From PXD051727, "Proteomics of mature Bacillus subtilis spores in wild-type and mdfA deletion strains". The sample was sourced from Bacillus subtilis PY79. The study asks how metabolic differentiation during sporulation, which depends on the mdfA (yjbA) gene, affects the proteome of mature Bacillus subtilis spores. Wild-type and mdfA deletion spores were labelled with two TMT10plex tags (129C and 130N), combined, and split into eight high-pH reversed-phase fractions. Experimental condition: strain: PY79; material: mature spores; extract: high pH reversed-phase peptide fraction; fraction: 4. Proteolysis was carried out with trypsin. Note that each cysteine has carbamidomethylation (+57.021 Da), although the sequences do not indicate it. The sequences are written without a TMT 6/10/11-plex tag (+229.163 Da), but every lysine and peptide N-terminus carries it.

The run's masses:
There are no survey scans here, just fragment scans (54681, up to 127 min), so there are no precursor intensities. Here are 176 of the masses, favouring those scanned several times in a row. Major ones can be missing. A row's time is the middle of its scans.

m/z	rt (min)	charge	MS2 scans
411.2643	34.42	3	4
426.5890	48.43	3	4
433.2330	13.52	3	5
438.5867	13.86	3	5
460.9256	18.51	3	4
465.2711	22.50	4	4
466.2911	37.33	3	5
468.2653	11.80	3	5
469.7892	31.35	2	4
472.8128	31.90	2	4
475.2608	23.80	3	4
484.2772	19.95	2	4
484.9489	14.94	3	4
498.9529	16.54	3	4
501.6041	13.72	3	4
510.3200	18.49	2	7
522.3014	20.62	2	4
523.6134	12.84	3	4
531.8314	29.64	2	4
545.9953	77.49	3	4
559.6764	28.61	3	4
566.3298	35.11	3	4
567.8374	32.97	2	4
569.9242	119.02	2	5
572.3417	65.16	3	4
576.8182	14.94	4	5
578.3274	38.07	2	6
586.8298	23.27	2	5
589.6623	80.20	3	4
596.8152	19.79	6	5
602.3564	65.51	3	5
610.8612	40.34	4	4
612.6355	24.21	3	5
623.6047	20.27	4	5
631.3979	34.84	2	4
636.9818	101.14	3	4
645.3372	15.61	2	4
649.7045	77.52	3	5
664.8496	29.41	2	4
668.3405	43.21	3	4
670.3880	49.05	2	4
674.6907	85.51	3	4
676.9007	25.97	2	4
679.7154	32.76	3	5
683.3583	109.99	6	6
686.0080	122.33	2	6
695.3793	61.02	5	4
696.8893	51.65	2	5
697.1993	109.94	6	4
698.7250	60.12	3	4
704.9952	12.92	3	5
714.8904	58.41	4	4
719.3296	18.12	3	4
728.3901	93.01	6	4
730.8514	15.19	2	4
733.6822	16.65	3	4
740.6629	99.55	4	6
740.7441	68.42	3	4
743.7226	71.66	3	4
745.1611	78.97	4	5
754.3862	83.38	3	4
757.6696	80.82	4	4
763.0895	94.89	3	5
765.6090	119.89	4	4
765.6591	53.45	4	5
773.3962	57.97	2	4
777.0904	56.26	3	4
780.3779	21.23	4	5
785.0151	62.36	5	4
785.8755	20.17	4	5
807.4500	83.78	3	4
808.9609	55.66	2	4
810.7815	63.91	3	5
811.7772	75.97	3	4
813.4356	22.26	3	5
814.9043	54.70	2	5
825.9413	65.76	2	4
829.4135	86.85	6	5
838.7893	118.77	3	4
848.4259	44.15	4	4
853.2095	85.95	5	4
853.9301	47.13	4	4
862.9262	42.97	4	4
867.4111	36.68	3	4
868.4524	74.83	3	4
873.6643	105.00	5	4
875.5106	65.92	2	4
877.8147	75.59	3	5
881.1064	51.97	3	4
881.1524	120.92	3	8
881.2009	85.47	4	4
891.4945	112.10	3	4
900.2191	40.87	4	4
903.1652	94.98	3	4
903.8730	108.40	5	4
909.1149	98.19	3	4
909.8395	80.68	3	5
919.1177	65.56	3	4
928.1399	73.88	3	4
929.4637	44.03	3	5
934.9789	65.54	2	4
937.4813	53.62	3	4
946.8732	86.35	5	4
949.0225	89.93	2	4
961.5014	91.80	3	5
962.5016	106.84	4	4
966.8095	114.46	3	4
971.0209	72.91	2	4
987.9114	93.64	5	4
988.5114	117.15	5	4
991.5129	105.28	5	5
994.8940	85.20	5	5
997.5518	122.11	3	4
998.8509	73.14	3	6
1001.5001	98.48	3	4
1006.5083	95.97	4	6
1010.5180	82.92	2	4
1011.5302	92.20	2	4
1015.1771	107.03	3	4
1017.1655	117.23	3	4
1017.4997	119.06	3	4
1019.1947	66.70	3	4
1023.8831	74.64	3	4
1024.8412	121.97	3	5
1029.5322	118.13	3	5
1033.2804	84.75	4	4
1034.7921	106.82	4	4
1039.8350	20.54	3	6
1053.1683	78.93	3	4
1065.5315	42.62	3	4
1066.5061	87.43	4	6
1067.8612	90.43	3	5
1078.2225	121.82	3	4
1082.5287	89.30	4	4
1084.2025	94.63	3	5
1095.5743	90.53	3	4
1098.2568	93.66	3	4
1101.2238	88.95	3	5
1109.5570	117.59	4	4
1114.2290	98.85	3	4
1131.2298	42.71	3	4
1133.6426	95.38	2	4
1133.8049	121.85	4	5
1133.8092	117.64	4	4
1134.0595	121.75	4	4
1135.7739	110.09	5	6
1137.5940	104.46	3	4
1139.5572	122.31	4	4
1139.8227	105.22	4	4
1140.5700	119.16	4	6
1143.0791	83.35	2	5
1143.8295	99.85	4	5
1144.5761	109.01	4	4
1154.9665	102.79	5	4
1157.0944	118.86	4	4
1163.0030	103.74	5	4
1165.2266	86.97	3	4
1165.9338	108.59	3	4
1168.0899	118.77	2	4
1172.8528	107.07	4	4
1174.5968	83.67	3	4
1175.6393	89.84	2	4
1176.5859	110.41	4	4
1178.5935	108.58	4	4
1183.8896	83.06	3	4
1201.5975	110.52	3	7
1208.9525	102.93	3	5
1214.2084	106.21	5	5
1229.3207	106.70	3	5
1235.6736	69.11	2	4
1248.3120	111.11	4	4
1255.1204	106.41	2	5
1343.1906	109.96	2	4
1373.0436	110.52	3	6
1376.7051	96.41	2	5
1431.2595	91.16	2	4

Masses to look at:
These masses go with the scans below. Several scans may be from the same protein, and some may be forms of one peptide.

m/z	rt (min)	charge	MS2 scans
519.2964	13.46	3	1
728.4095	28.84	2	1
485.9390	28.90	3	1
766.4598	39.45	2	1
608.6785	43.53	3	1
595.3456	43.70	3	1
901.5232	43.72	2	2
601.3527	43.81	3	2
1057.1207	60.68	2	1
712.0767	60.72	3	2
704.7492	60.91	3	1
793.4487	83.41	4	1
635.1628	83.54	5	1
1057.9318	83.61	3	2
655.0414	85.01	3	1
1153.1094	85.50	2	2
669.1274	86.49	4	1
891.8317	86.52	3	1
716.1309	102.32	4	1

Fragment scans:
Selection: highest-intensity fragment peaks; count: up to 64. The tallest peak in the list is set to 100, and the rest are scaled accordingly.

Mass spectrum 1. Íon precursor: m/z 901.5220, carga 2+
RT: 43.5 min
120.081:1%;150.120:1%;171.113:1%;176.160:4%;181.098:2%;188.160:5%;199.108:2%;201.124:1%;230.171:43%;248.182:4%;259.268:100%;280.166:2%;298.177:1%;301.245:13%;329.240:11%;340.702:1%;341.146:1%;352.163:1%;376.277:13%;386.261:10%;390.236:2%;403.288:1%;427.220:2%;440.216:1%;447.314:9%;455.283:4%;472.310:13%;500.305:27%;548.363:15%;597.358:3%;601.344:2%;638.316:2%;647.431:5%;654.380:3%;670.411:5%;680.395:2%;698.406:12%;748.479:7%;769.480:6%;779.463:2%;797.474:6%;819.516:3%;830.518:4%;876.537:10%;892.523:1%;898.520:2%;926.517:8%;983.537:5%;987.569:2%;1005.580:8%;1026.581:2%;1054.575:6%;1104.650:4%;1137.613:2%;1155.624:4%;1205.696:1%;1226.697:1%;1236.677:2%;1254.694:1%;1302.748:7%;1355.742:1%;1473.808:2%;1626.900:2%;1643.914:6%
Assignment: VGNPTVEGATVTAK [99%]
Protein: Large ribosomal subunit protein bL21 (rplU, P26908)
Identified fragments: 171.113 (PT-CO internal) | 181.098 (PT-H2O internal) | 199.108 (PT internal) | 201.124 (TV internal) | 230.171 (cleaved tag) | 280.166 (PTV-H2O internal) | 298.177 (PTV internal) | 301.245 (a1) | 329.240 (b1) | 376.277 (y1) | 386.261 (b2) | 427.220 (PTVE internal) | 447.314 (y2) | 472.310 (a3) | 500.305 (b3) | 548.363 (y3) | 597.358 (b4) | 647.431 (y4) | 670.411 (a5) | 680.395 (b5-H2O) | 698.406 (b5) | 748.479 (y5) | 769.480 (a6) | 779.463 (b6-H2O) | 797.474 (b6) | 819.516 (y6) | 876.537 (y7) | 892.523 (parent-H2O²⁺) | 898.520 (a7) | 926.517 (b7) | 983.537 (b8) | 987.569 (y8-H2O) | 1005.580 (y8) | 1026.581 (a9) | 1054.575 (b9) | 1104.650 (y9) | 1137.613 (b10-H2O) | 1155.624 (b10) | 1205.696 (y10) | 1226.697 (a11) | 1236.677 (b11-H2O) | 1254.694 (b11) | 1302.748 (y11) | 1355.742 (b12) | 1473.808 (y13)

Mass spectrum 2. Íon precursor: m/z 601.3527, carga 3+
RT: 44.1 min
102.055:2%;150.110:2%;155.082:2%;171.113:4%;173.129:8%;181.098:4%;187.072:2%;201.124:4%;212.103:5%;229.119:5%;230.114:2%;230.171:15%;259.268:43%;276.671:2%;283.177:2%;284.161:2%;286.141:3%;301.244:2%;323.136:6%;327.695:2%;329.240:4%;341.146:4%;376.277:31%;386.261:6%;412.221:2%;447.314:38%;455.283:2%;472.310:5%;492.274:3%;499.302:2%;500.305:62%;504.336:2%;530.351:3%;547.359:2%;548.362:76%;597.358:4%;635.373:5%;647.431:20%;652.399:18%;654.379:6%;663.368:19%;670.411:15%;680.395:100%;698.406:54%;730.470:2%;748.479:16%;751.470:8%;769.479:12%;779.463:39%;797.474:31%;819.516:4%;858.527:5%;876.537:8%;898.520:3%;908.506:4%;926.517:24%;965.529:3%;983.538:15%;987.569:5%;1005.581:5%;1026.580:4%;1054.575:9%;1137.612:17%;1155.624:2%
The same neutral mass as scan 1, in a different charge state. Recurring here: that scan's y1, y2, y3, y4, y5, y6, y7 and y8.
Assignment: VGNPTVEGATVTAK [99%]
Protein: Large ribosomal subunit protein bL21 (rplU, P26908)
Identified fragments: 102.055 (E immonium) | 173.129 (TV-CO internal) | 187.072 (EG internal) | 201.124 (TV internal) | 212.103 (NP internal) | 229.119 (VE internal) | 230.114 (GAT internal) | 230.171 (cleaved tag) | 286.141 (VEG internal) | 301.244 (a1) | 329.240 (b1) | 376.277 (y1) | 386.261 (b2) | 412.221 (NPTV internal) | 447.314 (y2) | 472.310 (a3) | 500.305 (b3) | 530.351 (y3-H2O) | 548.362 (y3) | 597.358 (b4) | 647.431 (y4) | 670.411 (a5) | 680.395 (b5-H2O) | 698.406 (b5) | 730.470 (y5-H2O) | 748.479 (y5) | 769.479 (a6) | 779.463 (b6-H2O) | 797.474 (b6) | 819.516 (y6) | 858.527 (y7-H2O) | 876.537 (y7) | 898.520 (a7) | 908.506 (b7-H2O) | 926.517 (b7) | 965.529 (b8-H2O) | 983.538 (b8) | 987.569 (y8-H2O) | 1005.581 (y8) | 1026.580 (a9) | 1054.575 (b9) | 1137.612 (b10-H2O) | 1155.624 (b10)

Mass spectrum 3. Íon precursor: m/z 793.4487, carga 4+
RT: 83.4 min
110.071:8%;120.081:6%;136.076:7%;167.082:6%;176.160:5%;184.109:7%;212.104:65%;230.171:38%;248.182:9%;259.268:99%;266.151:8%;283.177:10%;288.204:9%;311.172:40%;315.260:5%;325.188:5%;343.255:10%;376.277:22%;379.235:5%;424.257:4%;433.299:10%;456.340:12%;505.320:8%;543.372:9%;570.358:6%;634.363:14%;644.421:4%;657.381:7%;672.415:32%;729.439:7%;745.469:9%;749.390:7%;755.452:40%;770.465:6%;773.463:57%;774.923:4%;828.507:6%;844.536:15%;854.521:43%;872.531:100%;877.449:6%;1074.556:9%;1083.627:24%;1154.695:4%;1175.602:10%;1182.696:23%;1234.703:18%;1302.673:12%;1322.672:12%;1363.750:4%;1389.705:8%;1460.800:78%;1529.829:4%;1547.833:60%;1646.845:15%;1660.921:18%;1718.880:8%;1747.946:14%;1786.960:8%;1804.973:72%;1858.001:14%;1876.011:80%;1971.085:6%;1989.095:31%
Assignment: LLSETVPNVIAGSISPEKQDEEK [99%]
Protein: Methionyl-tRNA formyltransferase (fmt, P94463)
Identified fragments: 184.109 (PN-CO internal) | 212.104 (PN internal) | 230.171 (cleaved tag) | 311.172 (VPN internal) | 315.260 (a1) | 343.255 (b1) | 376.277 (y1) | 424.257 (PNVI internal) | 456.340 (b2) | 505.320 (y2) | 543.372 (b3) | 634.363 (y3) | 644.421 (a4) | 672.415 (b4) | 745.469 (a5) | 749.390 (y4) | 755.452 (b5-H2O) | 773.463 (b5) | 844.536 (a6) | 854.521 (b6-H2O) | 872.531 (b6) | 877.449 (y5) | 1083.627 (b8) | 1154.695 (a9) | 1182.696 (b9) | 1234.703 (y6) | 1363.750 (y7) | 1460.800 (y8) | 1529.829 (y9-H2O) | 1547.833 (y9) | 1660.921 (y10) | 1747.946 (y11) | 1786.960 (y12-H2O) | 1804.973 (y12) | 1858.001 (y13-H2O) | 1876.011 (y13) | 1971.085 (y14-H2O) | 1989.095 (y14)

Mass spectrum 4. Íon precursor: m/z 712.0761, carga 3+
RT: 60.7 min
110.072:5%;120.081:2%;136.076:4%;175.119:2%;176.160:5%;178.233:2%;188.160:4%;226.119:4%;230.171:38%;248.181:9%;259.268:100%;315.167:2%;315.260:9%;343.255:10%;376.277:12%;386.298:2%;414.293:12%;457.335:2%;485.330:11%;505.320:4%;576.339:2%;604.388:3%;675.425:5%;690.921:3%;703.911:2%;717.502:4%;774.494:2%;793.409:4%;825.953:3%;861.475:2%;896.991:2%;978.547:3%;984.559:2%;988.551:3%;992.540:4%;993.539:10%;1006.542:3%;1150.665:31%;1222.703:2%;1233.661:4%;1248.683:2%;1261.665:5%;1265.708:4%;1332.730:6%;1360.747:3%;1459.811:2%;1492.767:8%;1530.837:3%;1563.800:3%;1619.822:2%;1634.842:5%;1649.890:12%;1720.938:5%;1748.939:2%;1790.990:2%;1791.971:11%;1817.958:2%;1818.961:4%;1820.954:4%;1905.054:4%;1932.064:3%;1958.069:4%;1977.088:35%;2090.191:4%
Assignment: IAAPTTAEPGTVVAVEK and a sodium ion in place of a proton (+21.982 Da), position not fixed by the fragments [90%]
Protein: Methionyl-tRNA formyltransferase (fmt, P94463)
Identified fragments: 230.171 (cleaved tag) | 315.260 (a1) | 343.255 (b1) | 376.277 (y1) | 386.298 (a2) | 414.293 (b2) | 457.335 (a3) | 485.330 (b3) | 505.320 (y2) | 604.388 (y3) | 675.425 (y4) | 774.494 (y5) | 978.547 (a8) | 1006.542 (b8) | 1233.661 (a11) | 1261.665 (b11) | 1332.730 (y11-H2O) | 1459.811 (b13) | 1530.837 (b14) | 1649.890 (y14) | 1720.938 (y15) | 1791.971 (y16)

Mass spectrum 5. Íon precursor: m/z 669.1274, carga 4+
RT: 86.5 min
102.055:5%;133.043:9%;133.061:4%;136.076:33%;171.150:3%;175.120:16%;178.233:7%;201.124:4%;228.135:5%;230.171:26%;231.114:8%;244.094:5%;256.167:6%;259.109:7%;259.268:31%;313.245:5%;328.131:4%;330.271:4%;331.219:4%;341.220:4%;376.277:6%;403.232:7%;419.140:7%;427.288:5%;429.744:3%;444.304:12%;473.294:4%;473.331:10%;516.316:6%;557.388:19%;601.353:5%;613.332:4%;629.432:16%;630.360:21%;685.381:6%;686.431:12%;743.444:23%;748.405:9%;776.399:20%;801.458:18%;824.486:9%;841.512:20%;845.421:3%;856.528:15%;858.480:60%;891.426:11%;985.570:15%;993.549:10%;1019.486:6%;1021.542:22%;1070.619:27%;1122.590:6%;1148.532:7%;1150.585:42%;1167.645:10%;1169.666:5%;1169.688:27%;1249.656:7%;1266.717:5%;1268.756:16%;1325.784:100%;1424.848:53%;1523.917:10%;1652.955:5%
Assignment: TLIEDGYEVVGVVTQPDRPK [99%]
Protein: Methionyl-tRNA formyltransferase (fmt, P94463)
Identified fragments: 102.055 (E immonium) | 136.076 (Y immonium) | 201.124 (VT internal) | 230.171 (cleaved tag) | 256.167 (VVG internal) | 331.219 (b1) | 376.277 (y1) | 444.304 (b2) | 473.331 (y2) | 557.388 (b3) | 629.432 (y3) | 686.431 (b4) | 801.458 (b5) | 824.486 (y5-NH3) | 841.512 (y5) | 858.480 (b6) | 993.549 (a7) | 1021.542 (b7) | 1070.619 (y7) | 1122.590 (a8) | 1150.585 (b8) | 1169.688 (y8) | 1249.656 (b9) | 1268.756 (y9) | 1325.784 (y10) | 1424.848 (y11) | 1523.917 (y12) | 1652.955 (y13)

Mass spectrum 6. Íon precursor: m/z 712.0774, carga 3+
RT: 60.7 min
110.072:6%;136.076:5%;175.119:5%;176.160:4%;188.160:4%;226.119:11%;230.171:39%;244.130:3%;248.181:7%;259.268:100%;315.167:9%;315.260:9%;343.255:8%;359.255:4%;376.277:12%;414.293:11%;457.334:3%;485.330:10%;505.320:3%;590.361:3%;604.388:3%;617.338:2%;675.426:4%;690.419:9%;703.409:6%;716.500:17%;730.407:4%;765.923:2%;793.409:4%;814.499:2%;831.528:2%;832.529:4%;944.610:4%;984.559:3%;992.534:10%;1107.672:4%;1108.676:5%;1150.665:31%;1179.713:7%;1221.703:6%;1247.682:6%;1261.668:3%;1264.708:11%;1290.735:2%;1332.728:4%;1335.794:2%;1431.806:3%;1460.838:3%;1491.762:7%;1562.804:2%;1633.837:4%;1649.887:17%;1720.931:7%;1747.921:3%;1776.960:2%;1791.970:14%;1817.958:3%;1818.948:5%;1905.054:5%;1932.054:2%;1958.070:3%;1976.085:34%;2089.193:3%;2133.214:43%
Same neutral mass and time as scan 4, whose b3, b11, y2, y3, y4, y14, y15 and y16 are here too. So it is probably the same peptide, though this scan can't settle it alone.
Assignment: no reliable match

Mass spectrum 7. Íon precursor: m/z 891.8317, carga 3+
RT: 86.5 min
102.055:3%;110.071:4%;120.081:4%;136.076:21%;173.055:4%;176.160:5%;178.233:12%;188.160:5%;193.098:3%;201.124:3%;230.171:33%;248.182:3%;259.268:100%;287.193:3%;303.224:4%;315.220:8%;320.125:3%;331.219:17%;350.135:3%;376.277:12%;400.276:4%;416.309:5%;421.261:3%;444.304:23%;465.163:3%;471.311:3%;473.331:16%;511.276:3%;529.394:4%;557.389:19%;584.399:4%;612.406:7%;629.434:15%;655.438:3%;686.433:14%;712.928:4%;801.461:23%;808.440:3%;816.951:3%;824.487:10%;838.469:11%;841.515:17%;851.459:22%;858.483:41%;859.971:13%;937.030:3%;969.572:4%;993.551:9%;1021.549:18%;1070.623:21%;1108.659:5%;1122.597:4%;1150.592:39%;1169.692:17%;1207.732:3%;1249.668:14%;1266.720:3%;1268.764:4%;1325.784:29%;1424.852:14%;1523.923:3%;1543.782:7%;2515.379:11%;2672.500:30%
The same neutral mass as scan 5, in a different charge state and at about the same time. Shared peaks include that scan's y3, y5, y7, y8, y9, y10, y11 and y12.
Assignment: TLIEDGYEVVGVVTQPDRPK [99%]
Protein: Methionyl-tRNA formyltransferase (fmt, P94463)
Identified fragments: 102.055 (E immonium) | 136.076 (Y immonium) | 173.055 (DG internal) | 201.124 (VT internal) | 230.171 (cleaved tag) | 303.224 (a1) | 315.220 (y3²⁺) | 331.219 (b1) | 350.135 (GYE internal) | 376.277 (y1) | 416.309 (a2) | 421.261 (y5²⁺) | 444.304 (b2) | 465.163 (EDGY internal) | 473.331 (y2) | 529.394 (a3) | 557.389 (b3) | 612.406 (y3-NH3) | 629.434 (y3) | 686.433 (b4) | 712.928 (y11²⁺) | 801.461 (b5) | 824.487 (y5-NH3) | 841.515 (y5) | 858.483 (b6) | 937.030 (y15²⁺) | 969.572 (y6) | 993.551 (a7) | 1021.549 (b7) | 1070.623 (y7) | 1122.597 (a8) | 1150.592 (b8) | 1169.692 (y8) | 1249.668 (b9) | 1268.764 (y9) | 1325.784 (y10) | 1424.852 (y11) | 1523.923 (y12)

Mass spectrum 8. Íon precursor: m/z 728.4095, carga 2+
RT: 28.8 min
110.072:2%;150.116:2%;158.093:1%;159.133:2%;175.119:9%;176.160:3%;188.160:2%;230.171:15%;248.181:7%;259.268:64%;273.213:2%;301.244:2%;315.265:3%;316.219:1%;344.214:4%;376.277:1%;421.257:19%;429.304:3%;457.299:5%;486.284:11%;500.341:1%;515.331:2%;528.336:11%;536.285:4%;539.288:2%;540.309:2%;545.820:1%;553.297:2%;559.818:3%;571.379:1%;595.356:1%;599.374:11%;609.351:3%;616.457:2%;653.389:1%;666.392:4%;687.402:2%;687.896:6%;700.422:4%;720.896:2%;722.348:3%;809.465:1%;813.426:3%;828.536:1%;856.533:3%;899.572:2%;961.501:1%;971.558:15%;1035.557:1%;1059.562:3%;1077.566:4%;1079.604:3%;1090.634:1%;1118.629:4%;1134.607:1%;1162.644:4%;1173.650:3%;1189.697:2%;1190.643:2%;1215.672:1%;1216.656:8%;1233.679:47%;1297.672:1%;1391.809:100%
Assignment: M(ox)KGEDFVR [90%]
Protein: Methionyl-tRNA formyltransferase (fmt, P94463)
Identified fragments: 158.093 (y1-NH3) | 175.119 (y1) | 230.171 (cleaved tag) | 421.257 (y3) | 536.285 (y4) | 540.309 (y7²⁺) | 722.348 (y6) | 856.533 (b4-CH4SO) | 971.558 (b5-CH4SO) | 1035.557 (b5) | 1079.604 (y7) | 1118.629 (b6-CH4SO)

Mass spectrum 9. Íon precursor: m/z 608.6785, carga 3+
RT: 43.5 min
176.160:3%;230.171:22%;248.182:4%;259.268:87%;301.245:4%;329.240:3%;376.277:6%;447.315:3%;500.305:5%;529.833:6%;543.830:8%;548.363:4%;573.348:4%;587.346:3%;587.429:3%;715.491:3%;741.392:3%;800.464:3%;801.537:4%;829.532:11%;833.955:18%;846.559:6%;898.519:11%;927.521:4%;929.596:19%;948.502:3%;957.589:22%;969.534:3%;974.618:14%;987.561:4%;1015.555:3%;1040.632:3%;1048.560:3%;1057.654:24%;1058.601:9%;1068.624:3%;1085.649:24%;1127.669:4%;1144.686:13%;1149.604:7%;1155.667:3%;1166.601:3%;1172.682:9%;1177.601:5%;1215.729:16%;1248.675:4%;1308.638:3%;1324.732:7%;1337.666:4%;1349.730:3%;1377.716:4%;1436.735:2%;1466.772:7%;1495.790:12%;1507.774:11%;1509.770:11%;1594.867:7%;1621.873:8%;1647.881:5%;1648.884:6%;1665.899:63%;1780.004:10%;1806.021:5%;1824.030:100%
Assignment: VGNPTVEGATVTAK plus a sodium ion in place of a proton (+21.982 Da), site not determined [40%]; else something else [60%]
Protein: Large ribosomal subunit protein bL21 (rplU, P26908), if the peptide is right
Identified fragments: 230.171 (cleaved tag) | 301.245 (a1) | 329.240 (b1) | 376.277 (y1) | 447.315 (y2) | 500.305 (b3) | 548.363 (y3) | 948.502 (b7) | 1149.604 (a10) | 1177.601 (b10) | 1324.732 (y11) | 1349.730 (a12) | 1377.716 (b12) | 1495.790 (y13) | 1824.030 (parent)

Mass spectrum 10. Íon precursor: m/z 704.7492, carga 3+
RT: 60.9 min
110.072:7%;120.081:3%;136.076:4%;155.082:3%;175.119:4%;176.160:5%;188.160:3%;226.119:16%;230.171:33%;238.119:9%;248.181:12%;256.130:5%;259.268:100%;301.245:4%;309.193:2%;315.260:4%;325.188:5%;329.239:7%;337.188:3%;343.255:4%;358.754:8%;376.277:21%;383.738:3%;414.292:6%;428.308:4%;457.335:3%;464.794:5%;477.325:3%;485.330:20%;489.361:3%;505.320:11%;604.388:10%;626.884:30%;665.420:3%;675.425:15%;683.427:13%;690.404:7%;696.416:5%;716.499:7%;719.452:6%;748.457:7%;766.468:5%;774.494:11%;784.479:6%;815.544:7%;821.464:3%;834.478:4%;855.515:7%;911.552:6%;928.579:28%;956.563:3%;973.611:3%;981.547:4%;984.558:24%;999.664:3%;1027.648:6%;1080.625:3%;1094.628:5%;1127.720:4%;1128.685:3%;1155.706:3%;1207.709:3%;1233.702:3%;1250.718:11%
Against scan 4, the neutral mass is about 21.98 Da lighter. Shared peaks include that scan's b1, b2, b3, y1, y2, y3, y4 and y5. Shifted by that mass: scan 4's b8 to 984.558.
Assignment: IAAPTTAEPGTVVAVEK [99%]
Protein: Methionyl-tRNA formyltransferase (fmt, P94463)
Identified fragments: 230.171 (cleaved tag) | 238.119 (PGT-H2O internal) | 256.130 (PGT internal) | 315.260 (a1) | 343.255 (b1) | 376.277 (y1) | 414.292 (b2) | 457.335 (a3) | 485.330 (b3) | 505.320 (y2) | 604.388 (y3) | 665.420 (b5-H2O) | 675.425 (y4) | 683.427 (b5) | 766.468 (b6-H2O) | 774.494 (y5) | 784.479 (b6) | 855.515 (b7) | 956.563 (a8) | 984.558 (b8) | 1128.685 (y9)

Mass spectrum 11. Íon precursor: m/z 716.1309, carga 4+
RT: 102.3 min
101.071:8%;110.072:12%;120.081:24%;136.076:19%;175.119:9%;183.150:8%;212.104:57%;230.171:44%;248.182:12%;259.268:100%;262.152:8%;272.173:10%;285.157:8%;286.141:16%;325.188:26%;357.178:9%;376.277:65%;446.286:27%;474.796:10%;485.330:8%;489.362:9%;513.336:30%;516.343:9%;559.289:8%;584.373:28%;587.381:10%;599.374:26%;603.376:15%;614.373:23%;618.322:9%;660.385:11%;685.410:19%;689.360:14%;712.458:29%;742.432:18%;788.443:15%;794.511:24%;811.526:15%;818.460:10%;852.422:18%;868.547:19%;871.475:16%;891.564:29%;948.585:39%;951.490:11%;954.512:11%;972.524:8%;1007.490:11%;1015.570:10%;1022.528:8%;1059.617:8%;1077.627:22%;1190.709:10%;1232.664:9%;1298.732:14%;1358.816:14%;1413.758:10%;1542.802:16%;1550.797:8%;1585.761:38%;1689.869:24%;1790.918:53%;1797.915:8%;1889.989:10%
Assignment: LAAEAGETVTFEDVLFVGGDNVK and a sodium ion in place of a proton (+21.982 Da), position not fixed by the fragments [90%]
Protein: Large ribosomal subunit protein bL21 (rplU, P26908)
Identified fragments: 120.081 (F immonium) | 230.171 (cleaved tag) | 376.277 (y1) | 485.330 (b3) | 614.373 (b4) | 685.410 (b5) | 742.432 (b6) | 818.460 (y6) | 871.475 (b7) | 954.512 (b8-H2O) | 972.524 (b8) | 1413.758 (y11) | 1542.802 (y12) | 1585.761 (b13) | 1689.869 (y13) | 1790.918 (y14) | 1797.915 (b15) | 1889.989 (y15)

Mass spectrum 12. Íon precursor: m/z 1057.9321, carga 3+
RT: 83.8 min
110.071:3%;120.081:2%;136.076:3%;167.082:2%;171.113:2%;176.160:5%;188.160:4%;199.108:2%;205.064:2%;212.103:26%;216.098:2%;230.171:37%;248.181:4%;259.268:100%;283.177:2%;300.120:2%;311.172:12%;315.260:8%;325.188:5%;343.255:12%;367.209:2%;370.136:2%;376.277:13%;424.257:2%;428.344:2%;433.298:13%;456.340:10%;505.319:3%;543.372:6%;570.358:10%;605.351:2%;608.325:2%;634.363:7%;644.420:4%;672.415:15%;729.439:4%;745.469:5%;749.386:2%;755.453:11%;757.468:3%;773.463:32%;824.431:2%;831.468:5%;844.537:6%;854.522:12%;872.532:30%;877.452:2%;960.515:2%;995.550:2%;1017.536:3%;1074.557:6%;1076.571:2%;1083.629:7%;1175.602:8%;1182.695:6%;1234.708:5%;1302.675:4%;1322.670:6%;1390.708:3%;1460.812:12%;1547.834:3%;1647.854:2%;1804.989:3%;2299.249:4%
Assignment: LLSETVPNVIAGSISPEKQDEEK picked at isotope +1 [99%]
Protein: Methionyl-tRNA formyltransferase (fmt, P94463)
Identified fragments: 216.098 (AGS internal) | 230.171 (cleaved tag) | 311.172 (VPN internal) | 315.260 (a1) | 343.255 (b1) | 376.277 (y1) | 424.257 (PNVI internal) | 428.344 (a2) | 456.340 (b2) | 505.319 (y2) | 543.372 (b3) | 634.363 (y3) | 644.420 (a4) | 672.415 (b4) | 745.469 (a5) | 749.386 (y4) | 755.453 (b5-H2O) | 773.463 (b5) | 844.537 (a6) | 854.522 (b6-H2O) | 872.532 (b6) | 877.452 (y5) | 1083.629 (b8) | 1182.695 (b9) | 1234.708 (y6) | 1460.812 (y8) | 1547.834 (y9) | 1804.989 (y12) | 2299.249 (y17)

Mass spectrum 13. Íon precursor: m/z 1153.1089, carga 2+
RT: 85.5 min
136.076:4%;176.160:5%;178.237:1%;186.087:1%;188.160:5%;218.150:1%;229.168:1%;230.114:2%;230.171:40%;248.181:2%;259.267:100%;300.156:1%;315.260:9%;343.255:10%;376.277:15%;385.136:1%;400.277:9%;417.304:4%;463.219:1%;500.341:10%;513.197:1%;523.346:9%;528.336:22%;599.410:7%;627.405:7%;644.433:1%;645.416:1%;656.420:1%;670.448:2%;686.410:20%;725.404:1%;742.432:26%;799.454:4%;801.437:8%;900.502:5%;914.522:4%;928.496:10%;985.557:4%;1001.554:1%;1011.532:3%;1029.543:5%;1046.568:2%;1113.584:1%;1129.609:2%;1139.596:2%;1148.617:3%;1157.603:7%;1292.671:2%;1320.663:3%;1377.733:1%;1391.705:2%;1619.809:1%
Assignment: no reliable match

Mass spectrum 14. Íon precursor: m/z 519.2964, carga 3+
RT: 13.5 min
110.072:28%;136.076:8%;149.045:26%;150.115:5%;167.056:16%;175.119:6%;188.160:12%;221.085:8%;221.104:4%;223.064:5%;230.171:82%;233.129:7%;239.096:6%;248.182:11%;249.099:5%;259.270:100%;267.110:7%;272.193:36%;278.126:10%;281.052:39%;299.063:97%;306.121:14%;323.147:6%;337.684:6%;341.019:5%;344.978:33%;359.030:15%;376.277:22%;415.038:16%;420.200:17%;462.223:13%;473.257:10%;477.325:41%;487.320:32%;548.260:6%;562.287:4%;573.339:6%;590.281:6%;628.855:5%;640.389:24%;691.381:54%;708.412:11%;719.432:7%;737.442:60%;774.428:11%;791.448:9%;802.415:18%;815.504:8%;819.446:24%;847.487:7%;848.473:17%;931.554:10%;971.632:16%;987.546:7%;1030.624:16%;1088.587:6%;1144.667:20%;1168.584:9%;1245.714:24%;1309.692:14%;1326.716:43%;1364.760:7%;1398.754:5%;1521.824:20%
Assignment: QGHRQ(-nh3)PYTK [40%]; else Q(-nh3)GHRQPYTK [35%]; else something else [25%]
Protein: Large ribosomal subunit protein bL21 (rplU, P26908), if the peptide is right
Identified fragments under the best match: 110.072 (H immonium) | 136.076 (Y immonium) | 230.171 (cleaved tag) | 376.277 (y1) | 462.223 (GHRQ(-nh3) internal) | 477.325 (y2) | 640.389 (y3) | 691.381 (b4-NH3) | 708.412 (b4) | 719.432 (y4-H2O) | 737.442 (y4) | 791.448 (a5) | 802.415 (b5-NH3) | 819.446 (b5) | 848.473 (y5) | 987.546 (y6-NH3)

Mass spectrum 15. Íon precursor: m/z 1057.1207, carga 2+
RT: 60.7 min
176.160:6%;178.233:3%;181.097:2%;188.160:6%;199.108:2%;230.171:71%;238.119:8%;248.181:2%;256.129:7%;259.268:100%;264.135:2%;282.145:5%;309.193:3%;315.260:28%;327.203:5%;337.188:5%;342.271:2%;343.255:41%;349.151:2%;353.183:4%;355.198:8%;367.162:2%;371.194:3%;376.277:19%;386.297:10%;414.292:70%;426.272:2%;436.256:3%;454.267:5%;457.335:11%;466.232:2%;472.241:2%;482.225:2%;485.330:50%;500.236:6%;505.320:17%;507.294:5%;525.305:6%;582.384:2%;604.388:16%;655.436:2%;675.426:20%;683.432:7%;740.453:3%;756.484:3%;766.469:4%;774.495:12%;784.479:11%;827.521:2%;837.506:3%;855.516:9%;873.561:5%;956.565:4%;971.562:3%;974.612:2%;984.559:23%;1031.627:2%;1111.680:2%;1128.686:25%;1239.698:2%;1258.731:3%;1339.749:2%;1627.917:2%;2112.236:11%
Assignment: IAAPTTAEPGTVVAVEK picked at isotope +1 [99%]
Protein: Methionyl-tRNA formyltransferase (fmt, P94463)
Identified fragments: 181.097 (PT-H2O internal) | 199.108 (PT internal) | 230.171 (cleaved tag) | 238.119 (PGT-H2O internal) | 256.129 (PGT internal) | 315.260 (a1) | 343.255 (b1) | 355.198 (PGTV internal) | 371.194 (APTT internal) | 376.277 (y1) | 386.297 (a2) | 414.292 (b2) | 454.267 (PGTVV internal) | 457.335 (a3) | 485.330 (b3) | 500.236 (PTTAE internal) | 505.320 (y2) | 525.305 (PGTVVA internal) | 582.384 (b4) | 604.388 (y3) | 655.436 (a5) | 675.426 (y4) | 683.432 (b5) | 756.484 (y5-H2O) | 766.469 (b6-H2O) | 774.495 (y5) | 784.479 (b6) | 827.521 (a7) | 837.506 (b7-H2O) | 855.516 (b7) | 873.561 (y6) | 956.565 (a8) | 974.612 (y7) | 984.559 (b8) | 1031.627 (y8) | 1128.686 (y9) | 1627.917 (y14) | 2112.236 (parent)

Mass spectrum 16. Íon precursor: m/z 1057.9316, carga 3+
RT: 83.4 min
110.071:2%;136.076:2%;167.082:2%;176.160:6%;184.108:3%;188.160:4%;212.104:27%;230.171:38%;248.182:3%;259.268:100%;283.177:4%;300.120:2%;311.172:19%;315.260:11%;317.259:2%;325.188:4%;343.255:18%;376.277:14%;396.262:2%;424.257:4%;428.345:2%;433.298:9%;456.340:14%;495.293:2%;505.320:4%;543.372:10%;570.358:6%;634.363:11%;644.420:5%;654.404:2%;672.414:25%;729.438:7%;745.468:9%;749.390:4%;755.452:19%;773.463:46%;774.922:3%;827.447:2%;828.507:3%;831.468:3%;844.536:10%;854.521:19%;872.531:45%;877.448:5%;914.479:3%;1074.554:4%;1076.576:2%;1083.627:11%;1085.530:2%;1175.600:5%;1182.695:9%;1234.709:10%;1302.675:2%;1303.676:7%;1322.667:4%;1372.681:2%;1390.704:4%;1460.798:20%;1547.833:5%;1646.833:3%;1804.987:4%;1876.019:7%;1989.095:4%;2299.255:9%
Assignment: LLSETVPNVIAGSISPEKQDEEK picked at isotope +1 [99%]
Protein: Methionyl-tRNA formyltransferase (fmt, P94463)
Identified fragments: 184.108 (PN-CO internal) | 212.104 (PN internal) | 230.171 (cleaved tag) | 311.172 (VPN internal) | 315.260 (a1) | 343.255 (b1) | 376.277 (y1) | 424.257 (PNVI internal) | 428.345 (a2) | 456.340 (b2) | 495.293 (PNVIA internal) | 505.320 (y2) | 543.372 (b3) | 634.363 (y3) | 644.420 (a4) | 654.404 (b4-H2O) | 672.414 (b4) | 745.468 (a5) | 749.390 (y4) | 755.452 (b5-H2O) | 773.463 (b5) | 827.447 (PEKQD internal) | 844.536 (a6) | 854.521 (b6-H2O) | 872.531 (b6) | 877.448 (y5) | 1083.627 (b8) | 1182.695 (b9) | 1234.709 (y6) | 1460.798 (y8) | 1547.833 (y9) | 1804.987 (y12) | 1876.019 (y13) | 1989.095 (y14) | 2299.255 (y17)

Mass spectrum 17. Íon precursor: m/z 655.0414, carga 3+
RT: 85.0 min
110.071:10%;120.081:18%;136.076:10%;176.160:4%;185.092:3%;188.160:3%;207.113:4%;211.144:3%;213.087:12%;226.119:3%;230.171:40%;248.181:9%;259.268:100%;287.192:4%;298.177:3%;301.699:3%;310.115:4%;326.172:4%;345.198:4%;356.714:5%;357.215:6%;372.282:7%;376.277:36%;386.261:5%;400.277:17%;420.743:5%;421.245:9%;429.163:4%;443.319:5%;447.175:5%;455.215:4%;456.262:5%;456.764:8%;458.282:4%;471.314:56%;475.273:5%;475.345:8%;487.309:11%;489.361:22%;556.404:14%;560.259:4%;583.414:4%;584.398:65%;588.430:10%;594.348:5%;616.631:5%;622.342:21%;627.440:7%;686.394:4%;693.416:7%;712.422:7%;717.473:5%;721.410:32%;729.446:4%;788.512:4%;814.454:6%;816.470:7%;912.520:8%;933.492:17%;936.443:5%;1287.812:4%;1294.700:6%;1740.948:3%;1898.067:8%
Assignment: ASSFVPDIEAEVIK [99%]
Protein: Uncharacterized carboxylesterase nap (nap, P96688)
Identified fragments: 120.081 (F immonium) | 230.171 (cleaved tag) | 326.172 (PDI internal) | 376.277 (y1) | 455.215 (PDIE internal) | 475.273 (b3) | 489.361 (y2) | 588.430 (y3) | 594.348 (a4) | 622.342 (b4) | 693.416 (a5) | 717.473 (y4) | 721.410 (b5) | 788.512 (y5) | 933.492 (b7)

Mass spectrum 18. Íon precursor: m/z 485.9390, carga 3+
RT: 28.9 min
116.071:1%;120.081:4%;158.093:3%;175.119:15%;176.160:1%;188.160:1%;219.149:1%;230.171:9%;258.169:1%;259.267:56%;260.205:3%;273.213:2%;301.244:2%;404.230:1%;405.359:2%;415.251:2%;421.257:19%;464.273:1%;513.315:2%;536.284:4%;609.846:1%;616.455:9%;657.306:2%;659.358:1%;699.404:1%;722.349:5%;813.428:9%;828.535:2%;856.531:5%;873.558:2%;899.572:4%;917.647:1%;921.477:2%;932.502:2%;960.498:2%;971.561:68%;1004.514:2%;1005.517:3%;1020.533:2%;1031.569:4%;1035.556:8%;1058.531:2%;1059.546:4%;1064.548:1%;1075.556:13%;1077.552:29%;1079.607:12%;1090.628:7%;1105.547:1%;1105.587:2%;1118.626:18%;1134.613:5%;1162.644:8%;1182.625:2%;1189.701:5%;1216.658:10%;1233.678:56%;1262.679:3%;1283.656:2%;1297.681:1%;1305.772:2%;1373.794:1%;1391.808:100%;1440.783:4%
The same neutral mass as scan 8, in a different charge state and at about the same time. The peaks in common include scan 8's b5, y1, y3, y4, y6 and y7.
Assignment: M(ox)KGEDFVR [90%]
Protein: Methionyl-tRNA formyltransferase (fmt, P94463)
Identified fragments: 120.081 (F immonium) | 158.093 (y1-NH3) | 175.119 (y1) | 230.171 (cleaved tag) | 404.230 (y3-NH3) | 421.257 (y3) | 536.284 (y4) | 722.349 (y6) | 856.531 (b4-CH4SO) | 971.561 (b5-CH4SO) | 1035.556 (b5) | 1079.607 (y7) | 1118.626 (b6-CH4SO) | 1182.625 (b6)

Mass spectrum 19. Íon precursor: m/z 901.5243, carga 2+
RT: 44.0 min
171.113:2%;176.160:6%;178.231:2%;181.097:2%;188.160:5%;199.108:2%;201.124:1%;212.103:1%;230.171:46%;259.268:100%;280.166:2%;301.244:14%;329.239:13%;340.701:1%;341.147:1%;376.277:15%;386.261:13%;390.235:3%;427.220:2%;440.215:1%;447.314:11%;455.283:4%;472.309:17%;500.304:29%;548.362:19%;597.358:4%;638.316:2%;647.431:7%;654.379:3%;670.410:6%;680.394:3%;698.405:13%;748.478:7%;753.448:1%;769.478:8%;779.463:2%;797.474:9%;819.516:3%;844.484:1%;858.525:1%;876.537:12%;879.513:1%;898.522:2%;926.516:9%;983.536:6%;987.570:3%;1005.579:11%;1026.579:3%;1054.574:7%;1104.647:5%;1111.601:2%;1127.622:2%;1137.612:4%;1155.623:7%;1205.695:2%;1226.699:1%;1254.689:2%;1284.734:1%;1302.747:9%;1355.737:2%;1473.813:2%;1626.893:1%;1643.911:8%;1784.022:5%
Same neutral mass as scan 2, in a different charge state and at about the same time. The peaks in common include scan 2's y1, y2, y3, y4, y5, y6, y7 and y8.
Assignment: VGNPTVEGATVTAK [99%]
Protein: Large ribosomal subunit protein bL21 (rplU, P26908)
Identified fragments: 171.113 (PT-CO internal) | 181.097 (PT-H2O internal) | 199.108 (PT internal) | 201.124 (TV internal) | 212.103 (NP internal) | 230.171 (cleaved tag) | 301.244 (a1) | 329.239 (b1) | 376.277 (y1) | 386.261 (b2) | 427.220 (PTVE internal) | 447.314 (y2) | 472.309 (a3) | 500.304 (b3) | 548.362 (y3) | 597.358 (b4) | 647.431 (y4) | 670.410 (a5) | 680.394 (b5-H2O) | 698.405 (b5) | 748.478 (y5) | 769.478 (a6) | 779.463 (b6-H2O) | 797.474 (b6) | 819.516 (y6) | 858.525 (y7-H2O) | 876.537 (y7) | 898.522 (a7) | 926.516 (b7) | 983.536 (b8) | 987.570 (y8-H2O) | 1005.579 (y8) | 1026.579 (a9) | 1054.574 (b9) | 1104.647 (y9) | 1127.622 (a10) | 1137.612 (b10-H2O) | 1155.623 (b10) | 1205.695 (y10) | 1226.699 (a11) | 1254.689 (b11) | 1284.734 (y11-H2O) | 1302.747 (y11) | 1355.737 (b12) | 1473.813 (y13)

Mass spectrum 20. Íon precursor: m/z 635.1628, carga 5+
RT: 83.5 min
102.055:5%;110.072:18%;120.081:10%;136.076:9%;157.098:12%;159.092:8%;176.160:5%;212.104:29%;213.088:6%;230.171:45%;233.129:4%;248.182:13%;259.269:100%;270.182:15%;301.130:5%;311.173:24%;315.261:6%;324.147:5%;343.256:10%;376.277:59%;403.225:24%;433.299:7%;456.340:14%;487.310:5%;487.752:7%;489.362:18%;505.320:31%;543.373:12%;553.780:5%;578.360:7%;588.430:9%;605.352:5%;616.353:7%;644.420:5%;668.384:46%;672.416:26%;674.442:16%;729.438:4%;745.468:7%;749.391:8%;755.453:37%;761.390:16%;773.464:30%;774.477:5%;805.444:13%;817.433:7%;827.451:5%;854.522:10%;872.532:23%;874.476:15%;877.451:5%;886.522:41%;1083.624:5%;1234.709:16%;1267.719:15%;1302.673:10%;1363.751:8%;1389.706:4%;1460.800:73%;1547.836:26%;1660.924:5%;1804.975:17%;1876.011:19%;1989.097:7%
Assignment: LLSETVPNVIAGSISPEKQDEEK picked at isotope +1 [99%]
Protein: Methionyl-tRNA formyltransferase (fmt, P94463)
Identified fragments: 102.055 (E immonium) | 212.104 (PN internal) | 230.171 (cleaved tag) | 311.173 (VPN internal) | 315.261 (a1) | 343.256 (b1) | 376.277 (y1) | 456.340 (b2) | 487.310 (y2-H2O) | 505.320 (y2) | 543.373 (b3) | 616.353 (y3-H2O) | 644.420 (a4) | 672.416 (b4) | 745.468 (a5) | 749.391 (y4) | 755.453 (b5-H2O) | 773.464 (b5) | 827.451 (PEKQD internal) | 854.522 (b6-H2O) | 872.532 (b6) | 874.476 (y11²⁺) | 877.451 (y5) | 1083.624 (b8) | 1234.709 (y6) | 1363.751 (y7) | 1460.800 (y8) | 1547.836 (y9) | 1660.924 (y10) | 1804.975 (y12) | 1876.011 (y13) | 1989.097 (y14)

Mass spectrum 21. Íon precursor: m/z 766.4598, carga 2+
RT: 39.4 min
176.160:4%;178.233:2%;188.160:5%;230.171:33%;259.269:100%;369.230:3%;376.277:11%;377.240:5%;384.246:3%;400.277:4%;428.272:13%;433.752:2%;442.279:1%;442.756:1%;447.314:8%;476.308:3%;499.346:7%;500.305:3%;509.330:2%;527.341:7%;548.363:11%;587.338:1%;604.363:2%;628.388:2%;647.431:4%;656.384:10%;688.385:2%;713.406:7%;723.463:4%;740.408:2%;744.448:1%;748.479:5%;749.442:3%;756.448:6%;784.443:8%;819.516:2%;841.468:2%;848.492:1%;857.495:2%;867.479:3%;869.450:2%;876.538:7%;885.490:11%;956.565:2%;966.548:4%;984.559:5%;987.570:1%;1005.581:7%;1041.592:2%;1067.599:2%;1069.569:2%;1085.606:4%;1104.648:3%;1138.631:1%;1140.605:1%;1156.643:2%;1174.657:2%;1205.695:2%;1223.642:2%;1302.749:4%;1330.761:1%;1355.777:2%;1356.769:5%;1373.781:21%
Relative to scan 1, this peptide measures about 270.12 Da lighter. The peaks in common include that scan's y3, y4, y5, y6, y7, y8, y9 and y10. Shifted by that mass: scan 1's b5 to 428.272 (b2 here), b6 to 527.341 (b3 here), b7 to 656.384 (b4 here), b8 to 713.406 (b5 here), b9 to 784.443 (b6 here).
Assignment: PTVEGATVTAK [99%]
Protein: Large ribosomal subunit protein bL21 (rplU, P26908)
Identified fragments: 230.171 (cleaved tag) | 376.277 (y1) | 400.277 (a2) | 428.272 (b2) | 447.314 (y2) | 499.346 (a3) | 509.330 (b3-H2O) | 527.341 (b3) | 548.363 (y3) | 628.388 (a4) | 647.431 (y4) | 656.384 (b4) | 713.406 (b5) | 748.479 (y5) | 756.448 (a6) | 784.443 (b6) | 819.516 (y6) | 857.495 (a7) | 867.479 (b7-H2O) | 876.538 (y7) | 885.490 (b7) | 956.565 (a8) | 966.548 (b8-H2O) | 984.559 (b8) | 987.570 (y8-H2O) | 1005.581 (y8) | 1067.599 (b9-H2O) | 1085.606 (b9) | 1104.648 (y9) | 1138.631 (b10-H2O) | 1156.643 (b10) | 1205.695 (y10)

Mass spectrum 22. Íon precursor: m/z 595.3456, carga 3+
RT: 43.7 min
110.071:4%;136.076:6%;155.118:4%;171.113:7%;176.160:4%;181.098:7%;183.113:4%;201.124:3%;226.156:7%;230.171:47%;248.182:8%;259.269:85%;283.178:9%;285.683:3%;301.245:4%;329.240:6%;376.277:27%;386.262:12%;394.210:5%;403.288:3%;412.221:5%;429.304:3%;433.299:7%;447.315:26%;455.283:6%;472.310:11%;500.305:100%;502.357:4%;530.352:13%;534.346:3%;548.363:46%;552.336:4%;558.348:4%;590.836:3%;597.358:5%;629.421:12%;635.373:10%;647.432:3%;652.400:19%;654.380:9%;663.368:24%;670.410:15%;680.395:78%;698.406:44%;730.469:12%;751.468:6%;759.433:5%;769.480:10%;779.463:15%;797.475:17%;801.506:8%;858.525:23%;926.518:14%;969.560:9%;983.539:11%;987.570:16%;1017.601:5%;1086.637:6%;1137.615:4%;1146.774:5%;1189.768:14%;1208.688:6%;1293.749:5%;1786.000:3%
Compared with scan 1, the neutral mass is about 18.01 Da lighter. Shared peaks include scan 1's b5, b6, b7, b8, y1, y2, y3 and y4. Shifted by that mass: that scan's b10 to 1137.615, y5 to 730.469, y6 to 801.506, y7 to 858.525, y8 to 987.570.
Assignment: VGNPTVEGAT(-h2o)VTAK [85%]; else something else [15%]
Protein: Large ribosomal subunit protein bL21 (rplU, P26908)
Identified fragments: 155.118 (T(-h2o)V-CO internal) | 183.113 (T(-h2o)V internal) | 201.124 (TV internal) | 230.171 (cleaved tag) | 301.245 (a1) | 329.240 (b1) | 376.277 (y1) | 386.262 (b2) | 412.221 (NPTV internal) | 429.304 (y2-H2O) | 447.315 (y2) | 472.310 (a3) | 500.305 (b3) | 530.352 (y3-H2O) | 548.363 (y3) | 597.358 (b4) | 629.421 (y4-H2O) | 647.432 (y4) | 670.410 (a5) | 680.395 (b5-H2O) | 698.406 (b5) | 730.469 (y5) | 769.480 (a6) | 779.463 (b6-H2O) | 797.475 (b6) | 801.506 (y6) | 858.525 (y7) | 926.518 (b7) | 969.560 (y8-H2O) | 983.539 (b8) | 987.570 (y8) | 1086.637 (y9) | 1137.615 (b10)

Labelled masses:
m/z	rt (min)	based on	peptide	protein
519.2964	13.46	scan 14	QGHRQ(-nh3)PYTK (only a guess)	rplU, if the peptide is right
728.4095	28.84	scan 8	M(ox)KGEDFVR	fmt
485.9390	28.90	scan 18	M(ox)KGEDFVR	fmt
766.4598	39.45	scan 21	PTVEGATVTAK	rplU
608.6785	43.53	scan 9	VGNPTVEGATVTAK and a sodium ion in place of a proton (+21.982 Da), position not fixed by the fragments (only a guess)	rplU, if the peptide is right
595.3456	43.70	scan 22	VGNPTVEGAT(-h2o)VTAK	rplU
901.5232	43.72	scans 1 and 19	VGNPTVEGATVTAK	rplU
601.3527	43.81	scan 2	VGNPTVEGATVTAK	rplU
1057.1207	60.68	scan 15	IAAPTTAEPGTVVAVEK picked at isotope +1	fmt
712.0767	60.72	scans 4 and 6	IAAPTTAEPGTVVAVEK with a sodium ion in place of a proton (+21.982 Da); the site is not settled	fmt
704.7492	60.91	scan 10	IAAPTTAEPGTVVAVEK	fmt
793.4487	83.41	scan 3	LLSETVPNVIAGSISPEKQDEEK	fmt
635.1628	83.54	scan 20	LLSETVPNVIAGSISPEKQDEEK picked at isotope +1	fmt
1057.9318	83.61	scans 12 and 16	LLSETVPNVIAGSISPEKQDEEK picked at isotope +1	fmt
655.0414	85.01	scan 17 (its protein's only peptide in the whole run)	ASSFVPDIEAEVIK	nap (rests on one peptide)
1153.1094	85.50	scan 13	unknown	-
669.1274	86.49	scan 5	TLIEDGYEVVGVVTQPDRPK	fmt
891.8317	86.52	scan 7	TLIEDGYEVVGVVTQPDRPK	fmt
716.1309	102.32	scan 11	LAAEAGETVTFEDVLFVGGDNVK with a sodium ion in place of a proton (+21.982 Da); the site is not settled	rplU

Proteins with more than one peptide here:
- Scans 1, 2, 11, 19, 21 and 22: 3 peptides of Large ribosomal subunit protein bL21 (rplU, P26908). These scans cover residues 25-61 of its 102 residues. Scans 9 and 14 may belong here too.
- Scans 3, 4, 5, 7, 8, 10, 12, 15, 16, 18 and 20: 4 peptides of Methionyl-tRNA formyltransferase (fmt, P94463). These scans cover residues 19-38, 176-198, 251-267 and 293-300 of its 317 residues.